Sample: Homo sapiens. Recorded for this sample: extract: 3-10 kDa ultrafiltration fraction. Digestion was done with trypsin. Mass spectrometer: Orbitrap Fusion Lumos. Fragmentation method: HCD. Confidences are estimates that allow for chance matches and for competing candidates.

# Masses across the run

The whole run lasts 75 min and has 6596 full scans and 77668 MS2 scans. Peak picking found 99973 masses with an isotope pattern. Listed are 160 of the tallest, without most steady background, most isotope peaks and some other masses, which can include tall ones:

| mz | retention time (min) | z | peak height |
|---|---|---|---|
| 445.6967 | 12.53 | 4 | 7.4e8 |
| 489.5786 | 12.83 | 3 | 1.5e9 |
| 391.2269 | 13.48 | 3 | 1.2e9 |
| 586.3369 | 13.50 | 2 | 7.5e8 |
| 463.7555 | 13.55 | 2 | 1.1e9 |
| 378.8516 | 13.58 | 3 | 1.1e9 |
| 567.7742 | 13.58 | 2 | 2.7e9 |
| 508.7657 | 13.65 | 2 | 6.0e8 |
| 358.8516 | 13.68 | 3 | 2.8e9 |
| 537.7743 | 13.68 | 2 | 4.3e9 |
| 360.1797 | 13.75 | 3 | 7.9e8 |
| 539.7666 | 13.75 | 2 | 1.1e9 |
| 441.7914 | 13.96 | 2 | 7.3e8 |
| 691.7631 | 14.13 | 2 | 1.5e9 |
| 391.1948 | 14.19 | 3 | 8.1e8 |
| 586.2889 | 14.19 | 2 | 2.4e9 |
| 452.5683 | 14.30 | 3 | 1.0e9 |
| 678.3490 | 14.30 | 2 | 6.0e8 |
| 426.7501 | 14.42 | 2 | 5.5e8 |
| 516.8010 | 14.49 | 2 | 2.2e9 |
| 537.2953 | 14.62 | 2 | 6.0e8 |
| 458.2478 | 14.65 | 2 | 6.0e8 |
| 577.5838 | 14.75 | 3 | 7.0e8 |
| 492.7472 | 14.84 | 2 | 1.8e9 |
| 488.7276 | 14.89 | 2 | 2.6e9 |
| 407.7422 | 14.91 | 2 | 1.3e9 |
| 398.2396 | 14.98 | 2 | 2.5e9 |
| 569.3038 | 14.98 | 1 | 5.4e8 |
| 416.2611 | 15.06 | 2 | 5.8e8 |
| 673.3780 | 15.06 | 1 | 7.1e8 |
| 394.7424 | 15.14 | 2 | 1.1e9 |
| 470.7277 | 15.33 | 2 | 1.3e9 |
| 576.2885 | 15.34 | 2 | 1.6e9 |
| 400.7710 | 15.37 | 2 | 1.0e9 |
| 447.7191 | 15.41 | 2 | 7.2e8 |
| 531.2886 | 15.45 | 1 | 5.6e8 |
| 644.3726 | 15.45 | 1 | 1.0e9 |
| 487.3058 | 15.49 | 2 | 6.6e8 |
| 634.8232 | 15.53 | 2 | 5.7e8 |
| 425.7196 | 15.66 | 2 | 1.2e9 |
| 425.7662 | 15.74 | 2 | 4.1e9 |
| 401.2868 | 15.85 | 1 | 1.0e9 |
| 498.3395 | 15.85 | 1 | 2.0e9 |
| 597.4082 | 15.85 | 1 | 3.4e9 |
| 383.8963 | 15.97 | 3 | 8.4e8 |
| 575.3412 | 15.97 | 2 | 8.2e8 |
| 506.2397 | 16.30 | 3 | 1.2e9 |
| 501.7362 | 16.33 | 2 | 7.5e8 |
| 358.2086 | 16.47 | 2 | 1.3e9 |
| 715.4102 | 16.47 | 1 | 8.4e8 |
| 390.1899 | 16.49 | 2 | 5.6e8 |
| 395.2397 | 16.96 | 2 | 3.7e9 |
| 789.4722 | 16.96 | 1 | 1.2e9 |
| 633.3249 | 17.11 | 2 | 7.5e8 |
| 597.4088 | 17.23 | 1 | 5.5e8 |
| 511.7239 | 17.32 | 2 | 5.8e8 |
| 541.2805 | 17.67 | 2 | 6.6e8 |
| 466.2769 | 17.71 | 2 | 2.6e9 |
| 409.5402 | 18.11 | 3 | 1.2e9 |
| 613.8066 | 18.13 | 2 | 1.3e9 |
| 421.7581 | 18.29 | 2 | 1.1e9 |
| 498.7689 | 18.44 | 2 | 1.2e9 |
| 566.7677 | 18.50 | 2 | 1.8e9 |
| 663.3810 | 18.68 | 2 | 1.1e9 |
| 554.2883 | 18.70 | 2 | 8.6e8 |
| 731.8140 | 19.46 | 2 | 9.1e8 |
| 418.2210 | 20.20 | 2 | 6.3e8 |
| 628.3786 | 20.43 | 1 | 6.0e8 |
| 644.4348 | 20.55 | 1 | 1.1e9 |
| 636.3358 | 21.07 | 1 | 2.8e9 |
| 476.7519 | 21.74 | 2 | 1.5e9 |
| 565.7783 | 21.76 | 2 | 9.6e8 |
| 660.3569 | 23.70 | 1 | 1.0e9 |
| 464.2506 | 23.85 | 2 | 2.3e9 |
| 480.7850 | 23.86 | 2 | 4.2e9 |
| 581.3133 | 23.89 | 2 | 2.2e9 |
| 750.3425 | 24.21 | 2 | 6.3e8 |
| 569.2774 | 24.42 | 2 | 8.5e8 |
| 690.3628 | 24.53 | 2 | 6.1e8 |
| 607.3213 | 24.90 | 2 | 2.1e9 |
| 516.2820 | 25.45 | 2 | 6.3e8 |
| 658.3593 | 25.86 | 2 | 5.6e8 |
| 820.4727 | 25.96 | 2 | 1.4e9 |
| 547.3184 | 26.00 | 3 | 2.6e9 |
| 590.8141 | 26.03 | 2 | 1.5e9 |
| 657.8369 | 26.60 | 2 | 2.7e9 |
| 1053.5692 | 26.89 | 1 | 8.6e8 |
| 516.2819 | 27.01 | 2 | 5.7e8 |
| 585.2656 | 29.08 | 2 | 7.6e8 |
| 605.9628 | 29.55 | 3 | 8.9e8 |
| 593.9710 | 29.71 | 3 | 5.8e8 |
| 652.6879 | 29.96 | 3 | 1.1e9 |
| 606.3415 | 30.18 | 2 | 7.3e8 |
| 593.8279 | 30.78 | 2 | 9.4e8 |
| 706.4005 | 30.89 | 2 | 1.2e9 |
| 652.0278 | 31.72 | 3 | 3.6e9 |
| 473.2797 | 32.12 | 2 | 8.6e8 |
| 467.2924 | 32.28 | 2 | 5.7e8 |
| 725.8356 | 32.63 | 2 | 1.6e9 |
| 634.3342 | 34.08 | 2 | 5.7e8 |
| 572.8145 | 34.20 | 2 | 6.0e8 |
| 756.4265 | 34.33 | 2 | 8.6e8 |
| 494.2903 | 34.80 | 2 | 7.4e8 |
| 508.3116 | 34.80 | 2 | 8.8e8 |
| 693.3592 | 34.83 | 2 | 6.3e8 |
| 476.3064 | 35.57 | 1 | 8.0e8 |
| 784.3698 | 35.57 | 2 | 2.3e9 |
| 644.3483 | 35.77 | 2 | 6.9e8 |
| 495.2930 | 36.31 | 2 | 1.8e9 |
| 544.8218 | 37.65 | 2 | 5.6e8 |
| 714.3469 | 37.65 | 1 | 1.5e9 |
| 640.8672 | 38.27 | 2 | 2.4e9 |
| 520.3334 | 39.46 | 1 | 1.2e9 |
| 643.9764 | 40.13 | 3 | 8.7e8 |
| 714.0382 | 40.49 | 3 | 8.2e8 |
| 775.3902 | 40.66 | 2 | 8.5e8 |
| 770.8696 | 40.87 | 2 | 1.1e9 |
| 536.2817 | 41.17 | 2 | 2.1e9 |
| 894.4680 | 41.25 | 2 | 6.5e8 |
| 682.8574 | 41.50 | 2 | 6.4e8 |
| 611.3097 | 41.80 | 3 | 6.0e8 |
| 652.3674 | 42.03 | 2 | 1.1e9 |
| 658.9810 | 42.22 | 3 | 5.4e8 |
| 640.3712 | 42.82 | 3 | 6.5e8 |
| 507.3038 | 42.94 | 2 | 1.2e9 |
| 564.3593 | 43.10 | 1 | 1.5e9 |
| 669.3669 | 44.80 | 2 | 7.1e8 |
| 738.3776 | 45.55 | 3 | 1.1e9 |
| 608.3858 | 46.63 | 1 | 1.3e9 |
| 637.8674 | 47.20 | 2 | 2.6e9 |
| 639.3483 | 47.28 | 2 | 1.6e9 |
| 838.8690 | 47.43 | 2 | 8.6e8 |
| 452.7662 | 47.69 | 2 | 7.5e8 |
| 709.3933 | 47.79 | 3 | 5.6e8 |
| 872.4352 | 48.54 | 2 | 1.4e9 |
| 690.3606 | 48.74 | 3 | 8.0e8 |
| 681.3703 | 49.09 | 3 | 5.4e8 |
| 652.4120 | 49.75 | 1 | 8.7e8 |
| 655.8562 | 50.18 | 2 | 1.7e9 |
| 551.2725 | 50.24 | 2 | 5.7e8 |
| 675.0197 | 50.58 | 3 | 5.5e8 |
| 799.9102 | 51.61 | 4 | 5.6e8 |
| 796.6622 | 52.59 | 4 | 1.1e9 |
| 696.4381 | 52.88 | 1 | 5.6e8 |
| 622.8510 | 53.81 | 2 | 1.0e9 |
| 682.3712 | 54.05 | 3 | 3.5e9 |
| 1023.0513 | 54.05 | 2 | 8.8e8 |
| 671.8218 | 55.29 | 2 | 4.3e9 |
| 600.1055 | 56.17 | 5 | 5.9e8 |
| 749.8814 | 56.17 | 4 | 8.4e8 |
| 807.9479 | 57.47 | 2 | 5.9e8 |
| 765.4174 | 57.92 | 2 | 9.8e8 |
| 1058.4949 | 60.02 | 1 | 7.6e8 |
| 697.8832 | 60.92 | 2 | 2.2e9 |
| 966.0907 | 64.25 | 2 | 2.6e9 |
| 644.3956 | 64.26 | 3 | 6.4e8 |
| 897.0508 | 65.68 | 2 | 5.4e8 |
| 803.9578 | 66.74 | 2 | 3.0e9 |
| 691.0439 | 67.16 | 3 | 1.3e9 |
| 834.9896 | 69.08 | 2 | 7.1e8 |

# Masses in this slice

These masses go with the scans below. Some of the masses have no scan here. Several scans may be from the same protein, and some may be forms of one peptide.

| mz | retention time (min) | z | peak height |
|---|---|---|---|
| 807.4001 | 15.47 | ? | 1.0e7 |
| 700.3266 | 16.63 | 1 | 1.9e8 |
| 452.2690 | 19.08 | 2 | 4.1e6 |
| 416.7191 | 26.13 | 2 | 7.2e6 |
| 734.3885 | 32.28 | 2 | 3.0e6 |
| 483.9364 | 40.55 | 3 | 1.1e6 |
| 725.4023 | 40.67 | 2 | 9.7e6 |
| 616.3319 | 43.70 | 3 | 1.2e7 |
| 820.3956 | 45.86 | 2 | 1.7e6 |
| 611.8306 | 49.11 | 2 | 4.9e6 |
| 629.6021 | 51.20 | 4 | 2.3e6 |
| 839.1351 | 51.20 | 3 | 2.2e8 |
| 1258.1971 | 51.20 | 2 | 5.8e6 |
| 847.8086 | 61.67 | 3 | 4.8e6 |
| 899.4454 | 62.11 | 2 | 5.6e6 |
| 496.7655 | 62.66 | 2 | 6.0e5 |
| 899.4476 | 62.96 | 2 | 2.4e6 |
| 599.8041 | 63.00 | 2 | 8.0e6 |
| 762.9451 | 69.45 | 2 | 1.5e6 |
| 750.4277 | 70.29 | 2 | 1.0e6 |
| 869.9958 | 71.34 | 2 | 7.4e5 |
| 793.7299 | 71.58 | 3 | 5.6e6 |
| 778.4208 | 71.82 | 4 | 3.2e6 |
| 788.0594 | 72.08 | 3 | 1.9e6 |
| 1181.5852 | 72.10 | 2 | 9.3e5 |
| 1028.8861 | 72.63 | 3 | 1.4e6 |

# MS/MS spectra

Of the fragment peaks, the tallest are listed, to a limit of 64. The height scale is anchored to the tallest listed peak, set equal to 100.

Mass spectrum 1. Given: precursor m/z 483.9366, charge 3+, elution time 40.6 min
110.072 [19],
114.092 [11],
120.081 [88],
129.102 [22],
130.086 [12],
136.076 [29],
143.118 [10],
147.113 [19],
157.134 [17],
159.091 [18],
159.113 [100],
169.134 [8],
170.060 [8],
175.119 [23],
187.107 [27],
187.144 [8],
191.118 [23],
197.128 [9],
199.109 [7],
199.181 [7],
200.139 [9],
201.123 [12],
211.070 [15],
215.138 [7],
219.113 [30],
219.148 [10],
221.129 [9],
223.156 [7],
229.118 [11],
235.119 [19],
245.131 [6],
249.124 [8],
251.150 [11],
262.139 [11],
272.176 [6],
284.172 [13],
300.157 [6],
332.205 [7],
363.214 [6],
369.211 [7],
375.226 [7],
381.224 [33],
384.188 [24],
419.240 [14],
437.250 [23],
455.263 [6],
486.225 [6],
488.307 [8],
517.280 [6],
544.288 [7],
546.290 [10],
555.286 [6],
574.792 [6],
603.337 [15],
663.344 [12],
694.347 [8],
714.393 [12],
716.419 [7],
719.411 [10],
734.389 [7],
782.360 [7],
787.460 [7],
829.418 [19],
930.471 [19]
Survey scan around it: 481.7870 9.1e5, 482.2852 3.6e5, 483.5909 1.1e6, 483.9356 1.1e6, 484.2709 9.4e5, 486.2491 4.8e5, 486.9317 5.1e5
Top hit: HLVSPEALDLLDK
Match confidence: 99%
Source protein: Casein kinase II subunit alpha' (CSNK2A2, P19784)
Marked peaks:
147.113: y1 +K
262.139: y2 +D
375.226: y3 +L
488.307: y4 +L
603.337: y5 +D
716.419: y6 +L
787.460: y7 +A
251.150: b2 +HL
437.250: b4 +VS
663.344: b6 +PE
734.389: b7 +A
129.102: y1-H2O
130.086: y1-NH3
332.205: b3-H2O
419.240: b4-H2O
223.156: a2
110.072: Imm-H

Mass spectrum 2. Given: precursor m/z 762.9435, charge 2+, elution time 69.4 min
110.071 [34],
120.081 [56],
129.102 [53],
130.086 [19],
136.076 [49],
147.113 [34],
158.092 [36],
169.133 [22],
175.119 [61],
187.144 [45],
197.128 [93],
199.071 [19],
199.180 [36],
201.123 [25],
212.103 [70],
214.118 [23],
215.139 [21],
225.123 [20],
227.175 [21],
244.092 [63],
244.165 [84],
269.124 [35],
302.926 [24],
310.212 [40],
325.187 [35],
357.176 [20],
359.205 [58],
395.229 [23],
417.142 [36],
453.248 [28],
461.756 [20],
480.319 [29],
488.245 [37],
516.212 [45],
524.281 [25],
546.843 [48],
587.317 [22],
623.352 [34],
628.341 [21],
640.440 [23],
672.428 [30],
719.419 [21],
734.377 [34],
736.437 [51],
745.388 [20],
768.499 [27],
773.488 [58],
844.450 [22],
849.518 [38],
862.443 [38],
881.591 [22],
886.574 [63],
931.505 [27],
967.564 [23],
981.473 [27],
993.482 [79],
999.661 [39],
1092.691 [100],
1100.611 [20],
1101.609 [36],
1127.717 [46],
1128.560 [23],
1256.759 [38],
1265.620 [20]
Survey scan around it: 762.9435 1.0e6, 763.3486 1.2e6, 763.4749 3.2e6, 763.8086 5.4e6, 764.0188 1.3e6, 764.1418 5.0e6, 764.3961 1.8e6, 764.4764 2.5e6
Top hit: (+26.02)-NQEQLLTLASILR
Match confidence: 85%
Also possible: another sequence or form, probability 15%
Source protein: Heme-binding protein 2 (HEBP2, Q9Y5Z4)
Marked peaks:
175.119: y1 +R
773.488: y7
886.574: y8 +L
999.661: y9 +L
1127.717: y10 +Q
1256.759: y11 +E
269.124: b2 +(+26.02)-NQ
158.092: y1-NH3
734.377: b6-H2O

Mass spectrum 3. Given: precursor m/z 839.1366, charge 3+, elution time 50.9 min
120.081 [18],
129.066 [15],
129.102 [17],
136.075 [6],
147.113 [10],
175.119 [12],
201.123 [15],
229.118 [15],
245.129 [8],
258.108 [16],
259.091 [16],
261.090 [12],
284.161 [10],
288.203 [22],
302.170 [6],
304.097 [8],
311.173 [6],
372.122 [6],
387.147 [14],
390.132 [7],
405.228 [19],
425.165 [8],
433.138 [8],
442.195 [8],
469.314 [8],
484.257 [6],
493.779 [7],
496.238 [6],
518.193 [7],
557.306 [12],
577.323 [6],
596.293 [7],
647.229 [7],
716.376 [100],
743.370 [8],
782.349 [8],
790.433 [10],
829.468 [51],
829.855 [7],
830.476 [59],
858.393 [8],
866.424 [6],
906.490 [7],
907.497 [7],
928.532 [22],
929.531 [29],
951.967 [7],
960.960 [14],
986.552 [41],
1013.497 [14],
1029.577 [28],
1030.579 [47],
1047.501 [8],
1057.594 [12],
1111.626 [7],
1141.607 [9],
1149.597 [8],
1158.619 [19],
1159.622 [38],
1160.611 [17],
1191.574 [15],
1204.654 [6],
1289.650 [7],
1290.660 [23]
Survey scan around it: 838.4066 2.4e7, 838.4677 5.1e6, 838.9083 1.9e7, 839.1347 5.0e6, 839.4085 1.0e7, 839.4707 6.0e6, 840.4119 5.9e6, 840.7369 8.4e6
Top hit: VETGVLKPGMVVTFAPVNVTTEVK
Match confidence: 90%
Source protein: Elongation factor 1-alpha 1 (EEF1A1, P68104) (or a close relative)
Marked peaks:
147.113: y1 +K
577.323: y5
790.433: y7 +NV
986.552: y9 +PV
493.779: y9 2+
1057.594: y10 +A
1204.654: y11 +F
229.118: b2 +VE
1111.626: b11
129.102: y1-H2O
201.123: a2
302.170: a3
120.081: Imm-F
Apparently also in the isolation window: GAEEMETVIPVDVMR [z=2] - b2 129.066, y1 175.119, b3 258.108, y3 405.228, b5 518.193, y6 716.376, y8 928.532, y9 1029.577, y10 1158.619

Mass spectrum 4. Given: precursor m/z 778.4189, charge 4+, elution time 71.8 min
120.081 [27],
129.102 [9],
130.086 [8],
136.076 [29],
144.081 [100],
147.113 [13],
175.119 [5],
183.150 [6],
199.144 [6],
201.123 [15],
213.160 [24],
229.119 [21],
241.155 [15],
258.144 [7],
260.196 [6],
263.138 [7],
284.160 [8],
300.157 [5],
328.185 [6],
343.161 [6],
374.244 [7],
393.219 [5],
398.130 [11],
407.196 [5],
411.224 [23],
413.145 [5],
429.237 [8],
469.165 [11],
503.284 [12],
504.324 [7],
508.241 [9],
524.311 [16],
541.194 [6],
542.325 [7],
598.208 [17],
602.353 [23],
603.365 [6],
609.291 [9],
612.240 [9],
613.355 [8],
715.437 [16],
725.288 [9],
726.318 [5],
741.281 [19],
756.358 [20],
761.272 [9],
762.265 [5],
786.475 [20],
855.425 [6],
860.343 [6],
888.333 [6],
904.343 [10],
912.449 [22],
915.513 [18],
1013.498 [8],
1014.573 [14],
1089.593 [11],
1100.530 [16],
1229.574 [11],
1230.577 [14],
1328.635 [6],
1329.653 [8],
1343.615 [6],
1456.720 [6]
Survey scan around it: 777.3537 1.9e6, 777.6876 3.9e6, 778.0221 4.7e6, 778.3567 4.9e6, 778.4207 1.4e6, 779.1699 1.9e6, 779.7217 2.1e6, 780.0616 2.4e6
Top hit: (+26.02)-TLSTIATSTDAASVVHSTDLVVEAIVENLK
Match confidence: 40%
Also possible: another sequence or form, probability 60%
Source protein: Hydroxyacyl-coenzyme A dehydrogenase, mitochondrial (HADH, Q16836), if the peptide is right
Marked peaks:
147.113: y1 +K
260.196: y2 +L
374.244: y3 +N
503.284: y4 +E
602.353: y5 +V
715.437: y6 +I
786.475: y7 +A
915.513: y8 +E
1014.573: y9 +V
241.155: b2 +(+26.02)-TL
328.185: b3 +S
429.237: b4 +T
542.325: b5 +I
613.355: b6 +A
129.102: y1-H2O
130.086: y1-NH3
411.224: b4-H2O
524.311: b5-H2O
213.160: a2
258.144: int. ASV
300.157: int. VEA
343.161: int. VEN

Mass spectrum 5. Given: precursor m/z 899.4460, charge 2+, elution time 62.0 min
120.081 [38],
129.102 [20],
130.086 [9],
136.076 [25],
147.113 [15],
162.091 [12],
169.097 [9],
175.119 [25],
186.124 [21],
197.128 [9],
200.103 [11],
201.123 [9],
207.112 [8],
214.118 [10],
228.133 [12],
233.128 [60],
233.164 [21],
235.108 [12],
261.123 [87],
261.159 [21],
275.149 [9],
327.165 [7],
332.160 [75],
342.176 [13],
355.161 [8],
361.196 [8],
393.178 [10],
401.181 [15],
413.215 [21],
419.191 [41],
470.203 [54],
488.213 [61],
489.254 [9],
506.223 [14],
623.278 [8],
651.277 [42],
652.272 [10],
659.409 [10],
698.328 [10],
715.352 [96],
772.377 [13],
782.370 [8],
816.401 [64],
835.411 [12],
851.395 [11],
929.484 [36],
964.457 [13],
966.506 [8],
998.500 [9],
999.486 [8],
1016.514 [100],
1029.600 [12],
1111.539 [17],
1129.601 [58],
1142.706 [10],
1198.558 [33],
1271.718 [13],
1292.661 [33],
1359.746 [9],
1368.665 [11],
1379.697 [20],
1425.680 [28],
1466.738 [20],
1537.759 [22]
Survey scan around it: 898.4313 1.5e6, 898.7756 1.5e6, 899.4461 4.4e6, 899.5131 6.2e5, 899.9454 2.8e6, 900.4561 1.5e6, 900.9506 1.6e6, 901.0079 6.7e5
Top hit: (+26.02)-YAASSYLSLTPEQWR
Match confidence: 85%
Also possible: another sequence or form, probability 15%
Source protein: Immunoglobulin lambda-like polypeptide 1 (IGLL1, P15814)
Marked peaks:
175.119: y1 +R
361.196: y2 +W
489.254: y3 +Q
715.352: y5 +PE
816.401: y6 +T
929.484: y7 +L
1016.514: y8 +S
1129.601: y9 +L
1292.661: y10 +Y
1379.697: y11 +S
1466.738: y12 +S
1537.759: y13 +A
261.123: b2 +(+26.02)-YA
332.160: b3 +A
419.191: b4 +S
506.223: b5 +S
782.370: b7 +YL
698.328: y5-NH3
998.500: y8-H2O
999.486: y8-NH3
401.181: b4-H2O
488.213: b5-H2O
651.277: b6-H2O
851.395: b8-H2O
162.091: a1
233.128: a2
201.123: int. LS
355.161: int. PEQ
136.076: Imm-Y

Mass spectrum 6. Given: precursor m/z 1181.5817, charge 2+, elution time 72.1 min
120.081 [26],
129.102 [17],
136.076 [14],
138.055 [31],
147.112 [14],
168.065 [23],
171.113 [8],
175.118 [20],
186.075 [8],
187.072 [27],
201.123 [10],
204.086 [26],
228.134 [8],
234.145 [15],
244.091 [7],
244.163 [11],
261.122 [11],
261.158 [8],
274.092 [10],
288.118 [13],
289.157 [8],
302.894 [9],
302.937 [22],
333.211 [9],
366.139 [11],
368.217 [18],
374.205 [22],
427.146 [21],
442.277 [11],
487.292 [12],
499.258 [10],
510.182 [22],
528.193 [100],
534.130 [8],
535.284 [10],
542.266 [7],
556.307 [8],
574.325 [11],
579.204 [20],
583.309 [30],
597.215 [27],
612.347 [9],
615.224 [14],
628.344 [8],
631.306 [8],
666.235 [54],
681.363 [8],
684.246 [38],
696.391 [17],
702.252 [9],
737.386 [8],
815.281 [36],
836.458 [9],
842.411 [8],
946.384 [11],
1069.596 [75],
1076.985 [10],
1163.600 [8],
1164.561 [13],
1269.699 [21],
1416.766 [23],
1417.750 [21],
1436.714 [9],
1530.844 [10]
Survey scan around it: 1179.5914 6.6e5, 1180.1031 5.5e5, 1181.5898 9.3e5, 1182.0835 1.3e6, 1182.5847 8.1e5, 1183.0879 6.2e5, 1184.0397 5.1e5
Top hit: (-17.03)-QEGETSSMIFSIPYIISYVSK
Match confidence: 99%
Source protein: Oxaloacetate tautomerase FAHD1, mitochondrial (FAHD1, Q6P587)
Marked peaks:
147.112: y1 +K
234.145: y2 +S
333.211: y3 +V
583.309: y5 +SY
696.391: y6 +I
1069.596: y9 +PYI
1269.699: y11 +SI
1416.766: y12 +F
427.146: b4
528.193: b5 +T
615.224: b6 +S
702.252: b7 +S
946.384: b9 +MI
129.102: y1-H2O
510.182: b5-H2O
597.215: b6-H2O
684.246: b7-H2O
815.281: b8-H2O
187.072: int. EG
201.123: int. SI
261.122: int. PY
261.158: int. IF
288.118: int. GET
374.205: int. IPY
487.292: int. IPYI
574.325: int. PYIIS
737.386: int. PYIISY
120.081: Imm-F
136.076: Imm-Y

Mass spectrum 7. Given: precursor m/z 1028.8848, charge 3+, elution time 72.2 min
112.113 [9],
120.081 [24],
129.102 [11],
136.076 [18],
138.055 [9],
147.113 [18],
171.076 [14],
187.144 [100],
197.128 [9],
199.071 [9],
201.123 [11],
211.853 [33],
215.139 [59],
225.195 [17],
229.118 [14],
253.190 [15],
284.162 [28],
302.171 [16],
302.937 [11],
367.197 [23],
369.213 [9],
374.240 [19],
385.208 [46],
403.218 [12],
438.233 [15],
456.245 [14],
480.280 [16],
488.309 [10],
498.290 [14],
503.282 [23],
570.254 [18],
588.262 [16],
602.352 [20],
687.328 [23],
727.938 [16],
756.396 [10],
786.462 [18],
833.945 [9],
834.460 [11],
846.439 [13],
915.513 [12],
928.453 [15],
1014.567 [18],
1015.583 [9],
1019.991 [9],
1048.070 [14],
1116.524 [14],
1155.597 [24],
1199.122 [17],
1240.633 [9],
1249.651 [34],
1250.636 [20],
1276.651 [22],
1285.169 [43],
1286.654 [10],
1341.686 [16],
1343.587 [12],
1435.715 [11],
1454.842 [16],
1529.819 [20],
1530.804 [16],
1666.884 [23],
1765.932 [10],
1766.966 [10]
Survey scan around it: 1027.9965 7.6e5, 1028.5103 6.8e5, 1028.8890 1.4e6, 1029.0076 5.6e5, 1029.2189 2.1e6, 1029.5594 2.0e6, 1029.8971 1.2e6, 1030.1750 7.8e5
Top hit: TLSTIATSTDAASVVHSTDLVVEAIVENLK
Match confidence: 99%
Source protein: Hydroxyacyl-coenzyme A dehydrogenase, mitochondrial (HADH, Q16836)
Marked peaks:
147.113: y1 +K
374.240: y3 +NL
503.282: y4 +E
602.352: y5 +V
786.462: y7 +AI
915.513: y8 +E
1014.567: y9 +V
1529.819: y14
1666.884: y15 +H
833.945: y15 2+
1155.597: y22 2+
1199.122: y23 2+ +S
1249.651: y24 2+ +T
1285.169: y25 2+ +A
215.139: b2 +TL
302.171: b3 +S
403.218: b4 +T
129.102: y1-H2O
1240.633: y24-H2O 2+
1276.651: y25-NH3 2+
197.128: b2-H2O
284.162: b3-H2O
385.208: b4-H2O
498.290: b5-H2O
187.144: a2
201.123: int. LS
229.118: int. DL
456.245: int. IVEN

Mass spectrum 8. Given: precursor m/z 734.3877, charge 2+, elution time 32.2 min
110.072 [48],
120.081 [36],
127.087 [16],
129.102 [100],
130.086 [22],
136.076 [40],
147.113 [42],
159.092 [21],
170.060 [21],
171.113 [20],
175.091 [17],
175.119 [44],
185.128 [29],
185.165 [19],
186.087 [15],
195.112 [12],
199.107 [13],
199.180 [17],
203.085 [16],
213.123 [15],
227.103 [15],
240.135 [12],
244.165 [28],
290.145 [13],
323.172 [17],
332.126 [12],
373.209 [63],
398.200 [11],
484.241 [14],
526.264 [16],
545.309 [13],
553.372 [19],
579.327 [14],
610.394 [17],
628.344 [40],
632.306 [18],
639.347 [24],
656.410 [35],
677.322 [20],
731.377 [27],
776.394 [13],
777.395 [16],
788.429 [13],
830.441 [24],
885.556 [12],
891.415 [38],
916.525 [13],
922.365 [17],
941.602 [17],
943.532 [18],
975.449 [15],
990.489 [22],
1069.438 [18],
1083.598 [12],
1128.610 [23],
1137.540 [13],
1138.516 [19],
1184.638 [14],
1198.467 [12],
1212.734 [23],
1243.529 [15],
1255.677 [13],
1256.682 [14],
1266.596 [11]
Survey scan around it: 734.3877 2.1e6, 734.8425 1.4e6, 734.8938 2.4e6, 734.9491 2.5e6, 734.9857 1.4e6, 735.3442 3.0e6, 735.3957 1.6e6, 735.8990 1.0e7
Top hit: WPTSGQLFLGHPK
Match confidence: 65%
Also possible: another sequence or form, probability 35%
Source protein: Plasma alpha-L-fucosidase (FUCA2, Q9BTY2), if the peptide is right
Marked peaks:
147.113: y1 +K
244.165: y2 +P
1083.598: y10
1184.638: y11 +T
129.102: y1-H2O
130.086: y1-NH3
110.072: Imm-H
120.081: Imm-F
159.092: Imm-W
Apparently also in the isolation window: KQGTIFLAGPPLVK [z=2] - y5 553.372, y6 610.394, b9 916.525, y12 1212.734

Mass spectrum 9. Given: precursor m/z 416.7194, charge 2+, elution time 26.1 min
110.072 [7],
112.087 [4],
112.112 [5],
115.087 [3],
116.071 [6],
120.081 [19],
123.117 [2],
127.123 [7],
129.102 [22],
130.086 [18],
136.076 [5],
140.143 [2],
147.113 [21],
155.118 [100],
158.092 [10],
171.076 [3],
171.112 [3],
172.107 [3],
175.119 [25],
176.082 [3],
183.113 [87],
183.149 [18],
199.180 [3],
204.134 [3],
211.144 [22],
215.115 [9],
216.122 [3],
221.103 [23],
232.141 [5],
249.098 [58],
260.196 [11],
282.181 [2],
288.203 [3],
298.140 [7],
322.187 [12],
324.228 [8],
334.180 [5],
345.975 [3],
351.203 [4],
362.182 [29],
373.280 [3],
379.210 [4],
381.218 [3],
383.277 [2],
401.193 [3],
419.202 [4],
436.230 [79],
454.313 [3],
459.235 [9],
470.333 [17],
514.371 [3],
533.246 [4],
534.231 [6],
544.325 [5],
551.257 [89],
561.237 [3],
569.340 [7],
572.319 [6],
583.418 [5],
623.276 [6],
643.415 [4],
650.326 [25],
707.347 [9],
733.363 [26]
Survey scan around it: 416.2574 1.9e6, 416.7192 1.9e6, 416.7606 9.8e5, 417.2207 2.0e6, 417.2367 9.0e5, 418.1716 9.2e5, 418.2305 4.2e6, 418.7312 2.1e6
Top hit: AVPEGFGR
Match confidence: 98%
Source protein: A disintegrin and metalloproteinase with thrombospondin motifs 1 (ADAMTS1, Q9UHI8)
Marked peaks:
175.119: y1 +R
232.141: y2 +G
379.210: y3 +F
436.230: y4 +G
171.112: b2 +AV
158.092: y1-NH3
215.115: y2-NH3
362.182: y3-NH3
419.202: y4-NH3
112.087: Imm-R-NH3
120.081: Imm-F

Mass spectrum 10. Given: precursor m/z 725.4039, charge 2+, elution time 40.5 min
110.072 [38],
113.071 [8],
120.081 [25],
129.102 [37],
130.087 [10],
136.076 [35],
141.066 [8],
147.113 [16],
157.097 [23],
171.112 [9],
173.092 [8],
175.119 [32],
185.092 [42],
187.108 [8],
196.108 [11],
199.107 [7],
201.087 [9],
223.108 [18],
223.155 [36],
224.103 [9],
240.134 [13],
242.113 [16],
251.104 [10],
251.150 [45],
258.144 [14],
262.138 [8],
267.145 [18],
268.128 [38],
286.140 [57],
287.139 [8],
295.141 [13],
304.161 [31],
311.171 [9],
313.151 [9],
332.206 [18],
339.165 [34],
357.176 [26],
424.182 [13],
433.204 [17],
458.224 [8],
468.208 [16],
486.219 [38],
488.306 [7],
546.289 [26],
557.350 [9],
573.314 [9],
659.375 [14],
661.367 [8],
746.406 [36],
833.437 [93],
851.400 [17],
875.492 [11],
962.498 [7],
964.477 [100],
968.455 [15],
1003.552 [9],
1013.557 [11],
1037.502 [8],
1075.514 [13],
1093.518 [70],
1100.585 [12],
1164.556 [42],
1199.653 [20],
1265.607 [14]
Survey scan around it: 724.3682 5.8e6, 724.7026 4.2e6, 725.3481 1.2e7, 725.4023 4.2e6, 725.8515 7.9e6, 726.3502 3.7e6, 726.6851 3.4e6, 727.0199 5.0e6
The same neutral mass as scan 1, at another charge and at about the same time. Recurring here: scan 1's b2, y1, y2 and y4.
Top hit: HLVSPEALDLLDK
Match confidence: 99%
Source protein: Casein kinase II subunit alpha' (CSNK2A2, P19784)
Marked peaks:
147.113: y1 +K
262.138: y2 +D
488.306: y4 +LL
1013.557: y9
1100.585: y10 +S
1199.653: y11 +V
251.150: b2 +HL
962.498: b9
129.102: y1-H2O
130.087: y1-NH3
332.206: b3-H2O
223.155: a2
110.072: Imm-H

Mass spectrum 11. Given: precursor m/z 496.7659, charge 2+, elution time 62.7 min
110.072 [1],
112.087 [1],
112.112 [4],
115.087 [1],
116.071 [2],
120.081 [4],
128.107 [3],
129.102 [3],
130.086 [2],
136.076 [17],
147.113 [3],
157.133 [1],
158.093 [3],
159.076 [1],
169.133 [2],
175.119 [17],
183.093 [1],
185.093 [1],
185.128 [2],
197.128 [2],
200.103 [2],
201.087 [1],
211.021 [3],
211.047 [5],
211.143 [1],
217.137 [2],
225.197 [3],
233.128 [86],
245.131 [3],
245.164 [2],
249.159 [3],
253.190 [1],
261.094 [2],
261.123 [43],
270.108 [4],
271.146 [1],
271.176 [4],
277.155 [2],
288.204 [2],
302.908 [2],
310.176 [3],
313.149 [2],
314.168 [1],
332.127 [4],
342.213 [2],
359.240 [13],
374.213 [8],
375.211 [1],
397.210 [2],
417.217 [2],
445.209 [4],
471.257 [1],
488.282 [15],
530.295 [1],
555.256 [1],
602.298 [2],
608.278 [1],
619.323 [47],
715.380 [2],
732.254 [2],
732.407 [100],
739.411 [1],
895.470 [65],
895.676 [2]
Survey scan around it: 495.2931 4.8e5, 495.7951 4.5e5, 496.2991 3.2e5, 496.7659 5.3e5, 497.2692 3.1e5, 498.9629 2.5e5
Top hit: PYLMEAIR
Match confidence: 99%
Source protein: Hydroxyacyl-coenzyme A dehydrogenase, mitochondrial (HADH, Q16836)
Marked peaks:
175.119: y1 +R
288.204: y2 +I
359.240: y3 +A
488.282: y4 +E
619.323: y5 +M
732.407: y6 +L
895.470: y7 +Y
261.123: b2 +PY
158.093: y1-NH3
271.176: y2-NH3
342.213: y3-NH3
471.257: y4-NH3
602.298: y5-NH3
715.380: y6-NH3
233.128: a2
157.133: int. AI-CO
185.128: int. AI
201.087: int. EA
217.137: int. LM-CO
245.131: int. LM
249.159: int. YL-CO
277.155: int. YL
332.127: int. MEA
445.209: int. LMEA
112.087: Imm-R-NH3
136.076: Imm-Y

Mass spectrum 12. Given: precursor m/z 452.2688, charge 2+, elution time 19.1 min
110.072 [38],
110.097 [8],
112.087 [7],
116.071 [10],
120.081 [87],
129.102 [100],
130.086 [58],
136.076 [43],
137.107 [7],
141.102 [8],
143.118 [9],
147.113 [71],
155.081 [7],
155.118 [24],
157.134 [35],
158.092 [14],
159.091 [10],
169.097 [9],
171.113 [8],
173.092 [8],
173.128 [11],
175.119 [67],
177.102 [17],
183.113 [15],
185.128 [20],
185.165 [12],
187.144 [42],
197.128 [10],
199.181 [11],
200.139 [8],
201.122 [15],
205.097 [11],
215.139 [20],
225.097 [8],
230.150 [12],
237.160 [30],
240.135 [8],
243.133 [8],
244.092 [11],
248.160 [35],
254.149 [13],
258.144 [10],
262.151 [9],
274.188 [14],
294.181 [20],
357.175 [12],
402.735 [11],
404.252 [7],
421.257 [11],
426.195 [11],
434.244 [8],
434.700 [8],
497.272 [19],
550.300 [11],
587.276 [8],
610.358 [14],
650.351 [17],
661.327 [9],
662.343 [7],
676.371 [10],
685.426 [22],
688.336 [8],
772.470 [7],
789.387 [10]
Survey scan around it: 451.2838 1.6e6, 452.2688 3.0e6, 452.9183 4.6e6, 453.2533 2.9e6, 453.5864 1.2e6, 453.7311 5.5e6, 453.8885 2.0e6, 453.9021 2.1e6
Top hit: (+26.02)-VKNELFK
Match confidence: 85%
Also possible: another sequence or form, probability 15%
Source protein: Hydroxyacyl-coenzyme A dehydrogenase, mitochondrial (HADH, Q16836)
Marked peaks:
147.113: y1 +K
294.181: y2 +F
650.351: y5 +NEL
497.272: b4
610.358: b5 +L
129.102: y1-H2O
130.086: y1-NH3
237.160: b2-NH3
240.135: b4-H2O 2+
357.175: int. NEL
120.081: Imm-F

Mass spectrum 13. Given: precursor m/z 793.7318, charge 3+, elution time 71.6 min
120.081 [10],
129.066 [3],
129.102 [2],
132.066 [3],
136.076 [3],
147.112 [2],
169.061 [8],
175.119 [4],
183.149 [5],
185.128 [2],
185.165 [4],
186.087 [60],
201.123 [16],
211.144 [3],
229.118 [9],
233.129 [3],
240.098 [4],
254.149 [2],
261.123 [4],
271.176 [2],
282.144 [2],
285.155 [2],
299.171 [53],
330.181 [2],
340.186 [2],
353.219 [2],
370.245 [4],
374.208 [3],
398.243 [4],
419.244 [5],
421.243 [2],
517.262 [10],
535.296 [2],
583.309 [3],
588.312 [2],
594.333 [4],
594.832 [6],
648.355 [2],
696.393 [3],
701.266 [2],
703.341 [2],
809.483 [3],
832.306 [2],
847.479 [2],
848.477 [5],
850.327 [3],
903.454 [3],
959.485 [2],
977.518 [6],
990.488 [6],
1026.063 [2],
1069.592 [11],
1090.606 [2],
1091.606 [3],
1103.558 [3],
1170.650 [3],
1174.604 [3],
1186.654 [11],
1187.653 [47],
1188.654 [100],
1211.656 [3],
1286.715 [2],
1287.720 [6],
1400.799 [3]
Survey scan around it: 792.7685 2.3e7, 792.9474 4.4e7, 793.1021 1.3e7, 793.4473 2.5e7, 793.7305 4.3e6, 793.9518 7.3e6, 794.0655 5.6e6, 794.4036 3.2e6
Against scan 6, the neutral mass is about 17.02 Da heavier. The peaks in common include scan 6's y1, y5, y6 and y9.
Top hit: QEGETSSMIFSIPYIISYVSK
Match confidence: 90%
Source protein: Oxaloacetate tautomerase FAHD1, mitochondrial (FAHD1, Q6P587)
Marked peaks:
147.112: y1 +K
583.309: y5
696.393: y6 +I
809.483: y7 +I
1069.592: y9 +PY
535.296: y9 2+
850.327: b8
129.102: y1-H2O
340.186: y6-NH3 2+
240.098: b2-H2O
701.266: b7-H2O
832.306: b8-H2O
120.081: Imm-F
136.076: Imm-Y
Apparently also in the isolation window: LAVEALSSLDGDLAGR [z=2] - y1 175.119, b2 185.128, y6 588.312, y7 703.341, y9 903.454, y10 990.488, y12 1174.604

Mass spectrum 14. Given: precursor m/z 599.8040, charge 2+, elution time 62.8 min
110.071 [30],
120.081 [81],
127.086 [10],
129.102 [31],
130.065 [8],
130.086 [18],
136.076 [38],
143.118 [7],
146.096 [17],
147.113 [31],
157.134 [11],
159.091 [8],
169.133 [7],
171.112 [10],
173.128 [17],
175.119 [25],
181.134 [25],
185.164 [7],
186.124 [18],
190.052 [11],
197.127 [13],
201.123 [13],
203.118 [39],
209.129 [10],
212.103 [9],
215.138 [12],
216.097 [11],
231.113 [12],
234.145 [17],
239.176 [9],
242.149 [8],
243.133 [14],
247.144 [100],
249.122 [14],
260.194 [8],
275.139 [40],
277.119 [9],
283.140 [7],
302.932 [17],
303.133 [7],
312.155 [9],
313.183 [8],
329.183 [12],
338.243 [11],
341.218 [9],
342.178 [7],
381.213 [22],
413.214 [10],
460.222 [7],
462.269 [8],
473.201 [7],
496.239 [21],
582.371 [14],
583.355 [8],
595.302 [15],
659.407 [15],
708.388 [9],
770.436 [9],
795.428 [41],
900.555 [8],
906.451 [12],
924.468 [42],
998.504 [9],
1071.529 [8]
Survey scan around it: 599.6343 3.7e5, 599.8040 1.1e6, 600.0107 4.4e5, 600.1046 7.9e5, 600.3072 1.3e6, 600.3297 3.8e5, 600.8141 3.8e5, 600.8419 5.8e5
Top hit: (+26.02)-TFESLVDFSK
Match confidence: 65%
Also possible: another sequence or form, probability 35%
Source protein: Hydroxyacyl-coenzyme A dehydrogenase, mitochondrial (HADH, Q16836), if the peptide is right
Marked peaks:
147.113: y1 +K
234.145: y2 +S
381.213: y3 +F
496.239: y4 +D
595.302: y5 +V
708.388: y6 +L
795.428: y7 +S
924.468: y8 +E
1071.529: y9 +F
275.139: b2 +(+26.02)-TF
129.102: y1-H2O
130.086: y1-NH3
906.451: y8-H2O
473.201: b4-H2O
247.144: a2
173.128: int. SL-CO
201.123: int. SL
249.122: int. FE-CO
277.119: int. FE
120.081: Imm-F

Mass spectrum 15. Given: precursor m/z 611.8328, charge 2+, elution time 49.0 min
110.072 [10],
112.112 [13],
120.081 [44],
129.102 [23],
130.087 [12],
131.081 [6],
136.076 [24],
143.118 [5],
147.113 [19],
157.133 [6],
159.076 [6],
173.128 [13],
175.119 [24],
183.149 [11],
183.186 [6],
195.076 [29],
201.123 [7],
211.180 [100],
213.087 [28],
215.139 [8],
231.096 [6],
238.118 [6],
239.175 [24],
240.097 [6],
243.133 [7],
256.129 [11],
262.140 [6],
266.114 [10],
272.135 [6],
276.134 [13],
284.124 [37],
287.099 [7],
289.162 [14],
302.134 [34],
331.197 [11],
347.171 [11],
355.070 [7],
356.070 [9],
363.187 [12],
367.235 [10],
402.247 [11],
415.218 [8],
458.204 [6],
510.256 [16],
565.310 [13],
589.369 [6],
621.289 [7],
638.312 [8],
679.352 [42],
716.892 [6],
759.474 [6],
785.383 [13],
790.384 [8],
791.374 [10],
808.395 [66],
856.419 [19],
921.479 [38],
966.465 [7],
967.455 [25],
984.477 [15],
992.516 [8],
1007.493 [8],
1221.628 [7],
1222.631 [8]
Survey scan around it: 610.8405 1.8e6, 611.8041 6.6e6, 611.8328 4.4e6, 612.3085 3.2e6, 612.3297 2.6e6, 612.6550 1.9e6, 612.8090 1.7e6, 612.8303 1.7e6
Top hit: (+26.02)-LVQAFQFTDK
Match confidence: 75%
Also possible: another sequence or form, probability 25%
Source protein: Peroxiredoxin-1 (PRDX1, Q06830), if the peptide is right
Marked peaks:
147.113: y1 +K
262.140: y2 +D
363.187: y3 +T
510.256: y4 +F
638.312: y5 +Q
785.383: y6 +F
856.419: y7 +A
984.477: y8 +Q
239.175: b2 +(+26.02)-LV
367.235: b3 +Q
129.102: y1-H2O
130.087: y1-NH3
621.289: y5-NH3
966.465: y8-H2O
967.455: y8-NH3
112.112: a1
211.180: a2
347.171: int. QAF
120.081: Imm-F

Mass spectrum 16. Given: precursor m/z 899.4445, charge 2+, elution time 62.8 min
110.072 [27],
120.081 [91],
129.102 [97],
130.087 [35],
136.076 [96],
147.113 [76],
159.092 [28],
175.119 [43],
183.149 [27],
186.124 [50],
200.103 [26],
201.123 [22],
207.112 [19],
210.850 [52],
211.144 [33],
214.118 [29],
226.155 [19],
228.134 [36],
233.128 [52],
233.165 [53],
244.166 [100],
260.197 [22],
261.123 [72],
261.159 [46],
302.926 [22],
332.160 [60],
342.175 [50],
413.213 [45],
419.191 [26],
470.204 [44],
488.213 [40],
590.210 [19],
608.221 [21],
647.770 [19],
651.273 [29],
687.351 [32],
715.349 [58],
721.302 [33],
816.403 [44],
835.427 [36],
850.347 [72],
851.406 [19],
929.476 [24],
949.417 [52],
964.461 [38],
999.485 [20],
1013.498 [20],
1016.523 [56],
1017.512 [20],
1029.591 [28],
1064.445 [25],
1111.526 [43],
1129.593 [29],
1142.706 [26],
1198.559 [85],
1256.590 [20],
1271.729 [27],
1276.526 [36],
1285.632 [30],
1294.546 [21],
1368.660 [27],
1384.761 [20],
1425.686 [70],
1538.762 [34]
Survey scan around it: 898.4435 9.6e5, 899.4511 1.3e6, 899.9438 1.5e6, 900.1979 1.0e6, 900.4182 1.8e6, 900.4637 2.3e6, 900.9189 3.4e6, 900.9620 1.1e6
Same precursor as scan 5. Shared peaks include scan 5's b3, b4, y1, y5, y6, y7, y8 and y9.
Top hit: (+26.02)-YAASSYLSLTPEQWR
Match confidence: 90%
Source protein: Immunoglobulin lambda-like polypeptide 1 (IGLL1, P15814)
Marked peaks:
175.119: y1 +R
715.349: y5
816.403: y6 +T
929.476: y7 +L
1016.523: y8 +S
1129.593: y9 +L
261.123: b2 +(+26.02)-YA
332.160: b3 +A
419.191: b4 +S
999.485: y8-NH3
488.213: b5-H2O
651.273: b6-H2O
851.406: b8-H2O
964.461: b9-H2O
233.128: a2
136.076: Imm-Y
159.092: Imm-W

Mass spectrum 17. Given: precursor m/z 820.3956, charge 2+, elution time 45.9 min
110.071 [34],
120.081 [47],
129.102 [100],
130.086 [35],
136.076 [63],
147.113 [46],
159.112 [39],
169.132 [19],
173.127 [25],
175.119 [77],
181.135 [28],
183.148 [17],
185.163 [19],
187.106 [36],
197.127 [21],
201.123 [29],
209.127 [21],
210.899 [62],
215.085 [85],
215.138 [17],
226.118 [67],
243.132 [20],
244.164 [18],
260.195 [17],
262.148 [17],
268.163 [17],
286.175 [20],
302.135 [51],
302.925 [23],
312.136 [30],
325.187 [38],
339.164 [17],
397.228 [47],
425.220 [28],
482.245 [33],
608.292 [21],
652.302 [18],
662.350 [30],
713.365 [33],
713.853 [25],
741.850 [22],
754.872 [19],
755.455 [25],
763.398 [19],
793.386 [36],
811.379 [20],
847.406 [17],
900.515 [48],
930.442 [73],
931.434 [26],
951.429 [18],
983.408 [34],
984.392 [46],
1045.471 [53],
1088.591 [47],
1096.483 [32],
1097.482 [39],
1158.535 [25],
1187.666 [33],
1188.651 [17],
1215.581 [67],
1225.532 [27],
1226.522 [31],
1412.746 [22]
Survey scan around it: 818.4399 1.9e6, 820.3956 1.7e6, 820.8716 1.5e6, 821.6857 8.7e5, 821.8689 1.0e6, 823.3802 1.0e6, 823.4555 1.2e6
Top hit: (+26.02)-MGPLGLDHMASSIER
Match confidence: 70%
Also possible: another sequence or form, probability 30%
Source protein: Heterogeneous nuclear ribonucleoprotein M (HNRNPM, P52272), if the peptide is right
Marked peaks:
175.119: y1 +R
662.350: y6
793.386: y7 +M
930.442: y8 +H
1045.471: y9 +D
1215.581: y11 +GL
608.292: y11 2+
713.365: y13 2+ +PL
215.085: b2 +(+26.02)-MG
312.136: b3 +P
425.220: b4 +L
482.245: b5 +G
847.406: b8 +LDH
397.228: a4
268.163: int. GPL
325.187: int. GPLG
110.071: Imm-H

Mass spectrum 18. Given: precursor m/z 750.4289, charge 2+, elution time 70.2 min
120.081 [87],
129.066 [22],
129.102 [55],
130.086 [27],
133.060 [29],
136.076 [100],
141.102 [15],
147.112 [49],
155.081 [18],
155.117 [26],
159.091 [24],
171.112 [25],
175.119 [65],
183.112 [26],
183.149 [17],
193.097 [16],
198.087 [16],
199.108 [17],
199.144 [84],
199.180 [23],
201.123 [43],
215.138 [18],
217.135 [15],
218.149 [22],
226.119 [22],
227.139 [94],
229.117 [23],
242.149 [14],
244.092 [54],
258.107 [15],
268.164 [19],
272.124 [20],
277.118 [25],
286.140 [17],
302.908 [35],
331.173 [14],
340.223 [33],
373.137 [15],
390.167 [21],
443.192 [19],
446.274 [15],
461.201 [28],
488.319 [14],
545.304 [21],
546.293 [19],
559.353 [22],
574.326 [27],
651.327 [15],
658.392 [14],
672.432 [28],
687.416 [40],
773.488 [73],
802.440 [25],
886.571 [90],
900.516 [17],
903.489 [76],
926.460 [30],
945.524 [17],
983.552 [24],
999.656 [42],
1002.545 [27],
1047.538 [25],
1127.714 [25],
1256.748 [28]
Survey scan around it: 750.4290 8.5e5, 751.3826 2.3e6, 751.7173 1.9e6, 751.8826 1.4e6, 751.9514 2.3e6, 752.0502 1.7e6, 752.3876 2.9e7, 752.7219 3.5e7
Relative to scan 2, the neutral mass is about 25.03 Da lighter. Recurring here: scan 2's y1, y7, y8, y9, y10 and y11. Shifted by that mass: that scan's b2 to 244.092.
Top hit: N(+0.98)QEQLLTLASILR
Match confidence: 75%
Also possible: NQ(+0.98)EQLLTLASILR, probability 25%
Too few site-determining ions to place the modification firmly.
Source protein: Heme-binding protein 2 (HEBP2, Q9Y5Z4)
Marked peaks (top candidate):
175.119: y1 +R
488.319: y4 +SIL
559.353: y5 +A
773.488: y7 +TL
886.571: y8 +L
999.656: y9 +L
1127.714: y10 +Q
1256.748: y11 +E
244.092: b2 +N(+0.98)Q
373.137: b3 +E

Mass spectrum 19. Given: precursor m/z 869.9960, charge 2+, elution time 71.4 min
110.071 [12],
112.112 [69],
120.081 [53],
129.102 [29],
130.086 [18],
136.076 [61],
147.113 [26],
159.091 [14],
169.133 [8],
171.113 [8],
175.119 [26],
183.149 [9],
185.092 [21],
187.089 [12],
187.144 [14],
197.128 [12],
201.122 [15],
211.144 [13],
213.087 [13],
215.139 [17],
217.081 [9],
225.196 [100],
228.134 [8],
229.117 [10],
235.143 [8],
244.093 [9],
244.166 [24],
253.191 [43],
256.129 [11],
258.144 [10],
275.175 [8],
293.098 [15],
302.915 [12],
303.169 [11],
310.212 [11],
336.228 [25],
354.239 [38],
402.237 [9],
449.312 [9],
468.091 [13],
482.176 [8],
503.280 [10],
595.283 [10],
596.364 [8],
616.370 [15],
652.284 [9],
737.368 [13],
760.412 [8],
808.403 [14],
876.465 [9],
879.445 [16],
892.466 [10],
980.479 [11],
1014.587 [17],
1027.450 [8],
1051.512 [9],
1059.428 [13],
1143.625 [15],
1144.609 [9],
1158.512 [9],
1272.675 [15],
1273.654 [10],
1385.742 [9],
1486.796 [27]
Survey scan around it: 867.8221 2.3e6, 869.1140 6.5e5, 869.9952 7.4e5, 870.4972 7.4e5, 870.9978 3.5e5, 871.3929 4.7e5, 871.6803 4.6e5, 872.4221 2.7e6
Top hit: (+26.02)-IITLEEGDIILTGTPK
Match confidence: 80%
Also possible: another sequence or form, probability 20%
Source protein: Oxaloacetate tautomerase FAHD1, mitochondrial (FAHD1, Q6P587), if the peptide is right
Marked peaks:
147.113: y1 +K
244.166: y2 +P
402.237: y4 +GT
503.280: y5 +T
616.370: y6 +L
1014.587: y10
1143.625: y11 +E
1272.675: y12 +E
1385.742: y13 +L
1486.796: y14 +T
253.191: b2 +(+26.02)-II
354.239: b3 +T
596.364: b5 +LE
129.102: y1-H2O
130.086: y1-NH3
336.228: b3-H2O
449.312: b4-H2O
879.445: b8-H2O
112.112: a1
225.196: a2
187.144: int. IT-CO
197.128: int. IT-H2O
201.122: int. DI-CO
215.139: int. IT
229.117: int. DI
256.129: int. GTP

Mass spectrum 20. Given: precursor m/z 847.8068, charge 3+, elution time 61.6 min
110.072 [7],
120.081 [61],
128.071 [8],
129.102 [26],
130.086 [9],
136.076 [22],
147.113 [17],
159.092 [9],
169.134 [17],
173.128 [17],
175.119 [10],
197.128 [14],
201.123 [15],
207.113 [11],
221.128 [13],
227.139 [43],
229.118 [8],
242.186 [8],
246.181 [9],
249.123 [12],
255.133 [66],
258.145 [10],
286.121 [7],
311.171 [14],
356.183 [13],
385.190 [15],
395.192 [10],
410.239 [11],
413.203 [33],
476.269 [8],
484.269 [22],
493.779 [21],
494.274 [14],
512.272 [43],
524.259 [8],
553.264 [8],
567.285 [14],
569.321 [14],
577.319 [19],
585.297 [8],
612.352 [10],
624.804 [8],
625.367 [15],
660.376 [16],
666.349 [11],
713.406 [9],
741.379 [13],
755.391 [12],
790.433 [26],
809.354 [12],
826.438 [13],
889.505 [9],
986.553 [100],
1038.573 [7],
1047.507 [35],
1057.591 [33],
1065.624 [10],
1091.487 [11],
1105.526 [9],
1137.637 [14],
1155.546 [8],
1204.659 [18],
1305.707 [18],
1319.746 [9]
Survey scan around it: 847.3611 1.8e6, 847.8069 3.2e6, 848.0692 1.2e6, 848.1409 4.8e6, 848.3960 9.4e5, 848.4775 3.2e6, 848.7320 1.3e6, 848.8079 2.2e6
Against scan 3, this peptide measures about 26.01 Da heavier. The peaks in common include that scan's y1, y5, y7, y9, y9 2+, y10 and y11. Shifted by that mass: that scan's b2 to 255.133, b11 to 1137.637.
Top hit: (+26.02)-VETGVLKPGMVVTFAPVNVTTEVK
Match confidence: 90%
Source protein: Elongation factor 1-alpha 1 (EEF1A1, P68104) (or a close relative)
Marked peaks:
147.113: y1 +K
246.181: y2 +V
476.269: y4 +TE
577.319: y5 +T
790.433: y7 +NV
889.505: y8 +V
986.553: y9 +P
493.779: y9 2+
1057.591: y10 +A
1204.659: y11 +F
1305.707: y12 +T
255.133: b2 +(+26.02)-VE
356.183: b3 +T
413.203: b4 +G
512.272: b5 +V
1038.573: b10
1137.637: b11 +V
569.321: b11 2+
129.102: y1-H2O
130.086: y1-NH3
395.192: b4-H2O
1319.746: b13-H2O
660.376: b13-H2O 2+
227.139: a2
169.134: int. PV-CO
173.128: int. VT-CO
197.128: int. PV
201.123: int. VT
221.128: int. TF-CO
229.118: int. EV
242.186: int. LK
249.123: int. TF
258.145: int. TGV
286.121: int. PGM
311.171: int. PVN
385.190: int. PGMV
410.239: int. PVNV
120.081: Imm-F

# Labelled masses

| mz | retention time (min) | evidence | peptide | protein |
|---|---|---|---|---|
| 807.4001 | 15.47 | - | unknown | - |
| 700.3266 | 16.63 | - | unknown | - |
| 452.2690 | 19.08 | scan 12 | (+26.02)-VKNELFK | HADH |
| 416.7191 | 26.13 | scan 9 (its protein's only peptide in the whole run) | AVPEGFGR | ADAMTS1 (rests on one peptide) |
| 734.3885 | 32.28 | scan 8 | WPTSGQLFLGHPK (uncertain) | FUCA2, if the peptide is right |
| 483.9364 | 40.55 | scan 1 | HLVSPEALDLLDK | CSNK2A2 |
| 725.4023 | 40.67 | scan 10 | HLVSPEALDLLDK | CSNK2A2 |
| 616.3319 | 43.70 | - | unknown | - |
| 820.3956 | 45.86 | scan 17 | (+26.02)-MGPLGLDHMASSIER (uncertain) | HNRNPM, if the peptide is right |
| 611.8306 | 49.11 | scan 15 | (+26.02)-LVQAFQFTDK (uncertain) | PRDX1, if the peptide is right |
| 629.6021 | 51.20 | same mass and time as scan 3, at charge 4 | VETGVLKPGMVVTFAPVNVTTEVK | EEF1A1 (or a close relative) |
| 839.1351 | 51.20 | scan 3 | VETGVLKPGMVVTFAPVNVTTEVK | EEF1A1 (or a close relative) |
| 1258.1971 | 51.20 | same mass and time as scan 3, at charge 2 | VETGVLKPGMVVTFAPVNVTTEVK | EEF1A1 (or a close relative) |
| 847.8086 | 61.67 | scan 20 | (+26.02)-VETGVLKPGMVVTFAPVNVTTEVK | EEF1A1 (or a close relative) |
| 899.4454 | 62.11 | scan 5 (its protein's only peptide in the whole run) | (+26.02)-YAASSYLSLTPEQWR | IGLL1 (rests on one peptide) |
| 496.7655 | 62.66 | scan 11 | PYLMEAIR | HADH |
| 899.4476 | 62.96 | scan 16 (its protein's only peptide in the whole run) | (+26.02)-YAASSYLSLTPEQWR | IGLL1 (rests on one peptide) |
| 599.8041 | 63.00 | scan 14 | (+26.02)-TFESLVDFSK (uncertain) | HADH, if the peptide is right |
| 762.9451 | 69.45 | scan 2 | (+26.02)-NQEQLLTLASILR | HEBP2 |
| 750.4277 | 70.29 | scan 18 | N(+0.98)QEQLLTLASILR (site uncertain) | HEBP2 |
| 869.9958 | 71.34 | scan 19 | (+26.02)-IITLEEGDIILTGTPK (uncertain) | FAHD1, if the peptide is right |
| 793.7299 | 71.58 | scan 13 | QEGETSSMIFSIPYIISYVSK | FAHD1 |
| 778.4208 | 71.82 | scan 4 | (+26.02)-TLSTIATSTDAASVVHSTDLVVEAIVENLK (only a guess) | HADH, if the peptide is right |
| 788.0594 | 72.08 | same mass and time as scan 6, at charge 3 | (-17.03)-QEGETSSMIFSIPYIISYVSK | FAHD1 |
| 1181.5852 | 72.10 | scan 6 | (-17.03)-QEGETSSMIFSIPYIISYVSK | FAHD1 |
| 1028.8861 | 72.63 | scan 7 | TLSTIATSTDAASVVHSTDLVVEAIVENLK | HADH |

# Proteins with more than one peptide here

- Scans 7, 11 and 12: 3 peptides of Hydroxyacyl-coenzyme A dehydrogenase, mitochondrial (HADH, Q16836). These scans cover residues 96-132 and 225-232 of its 314 residues. Scans 4 and 14 may belong here too.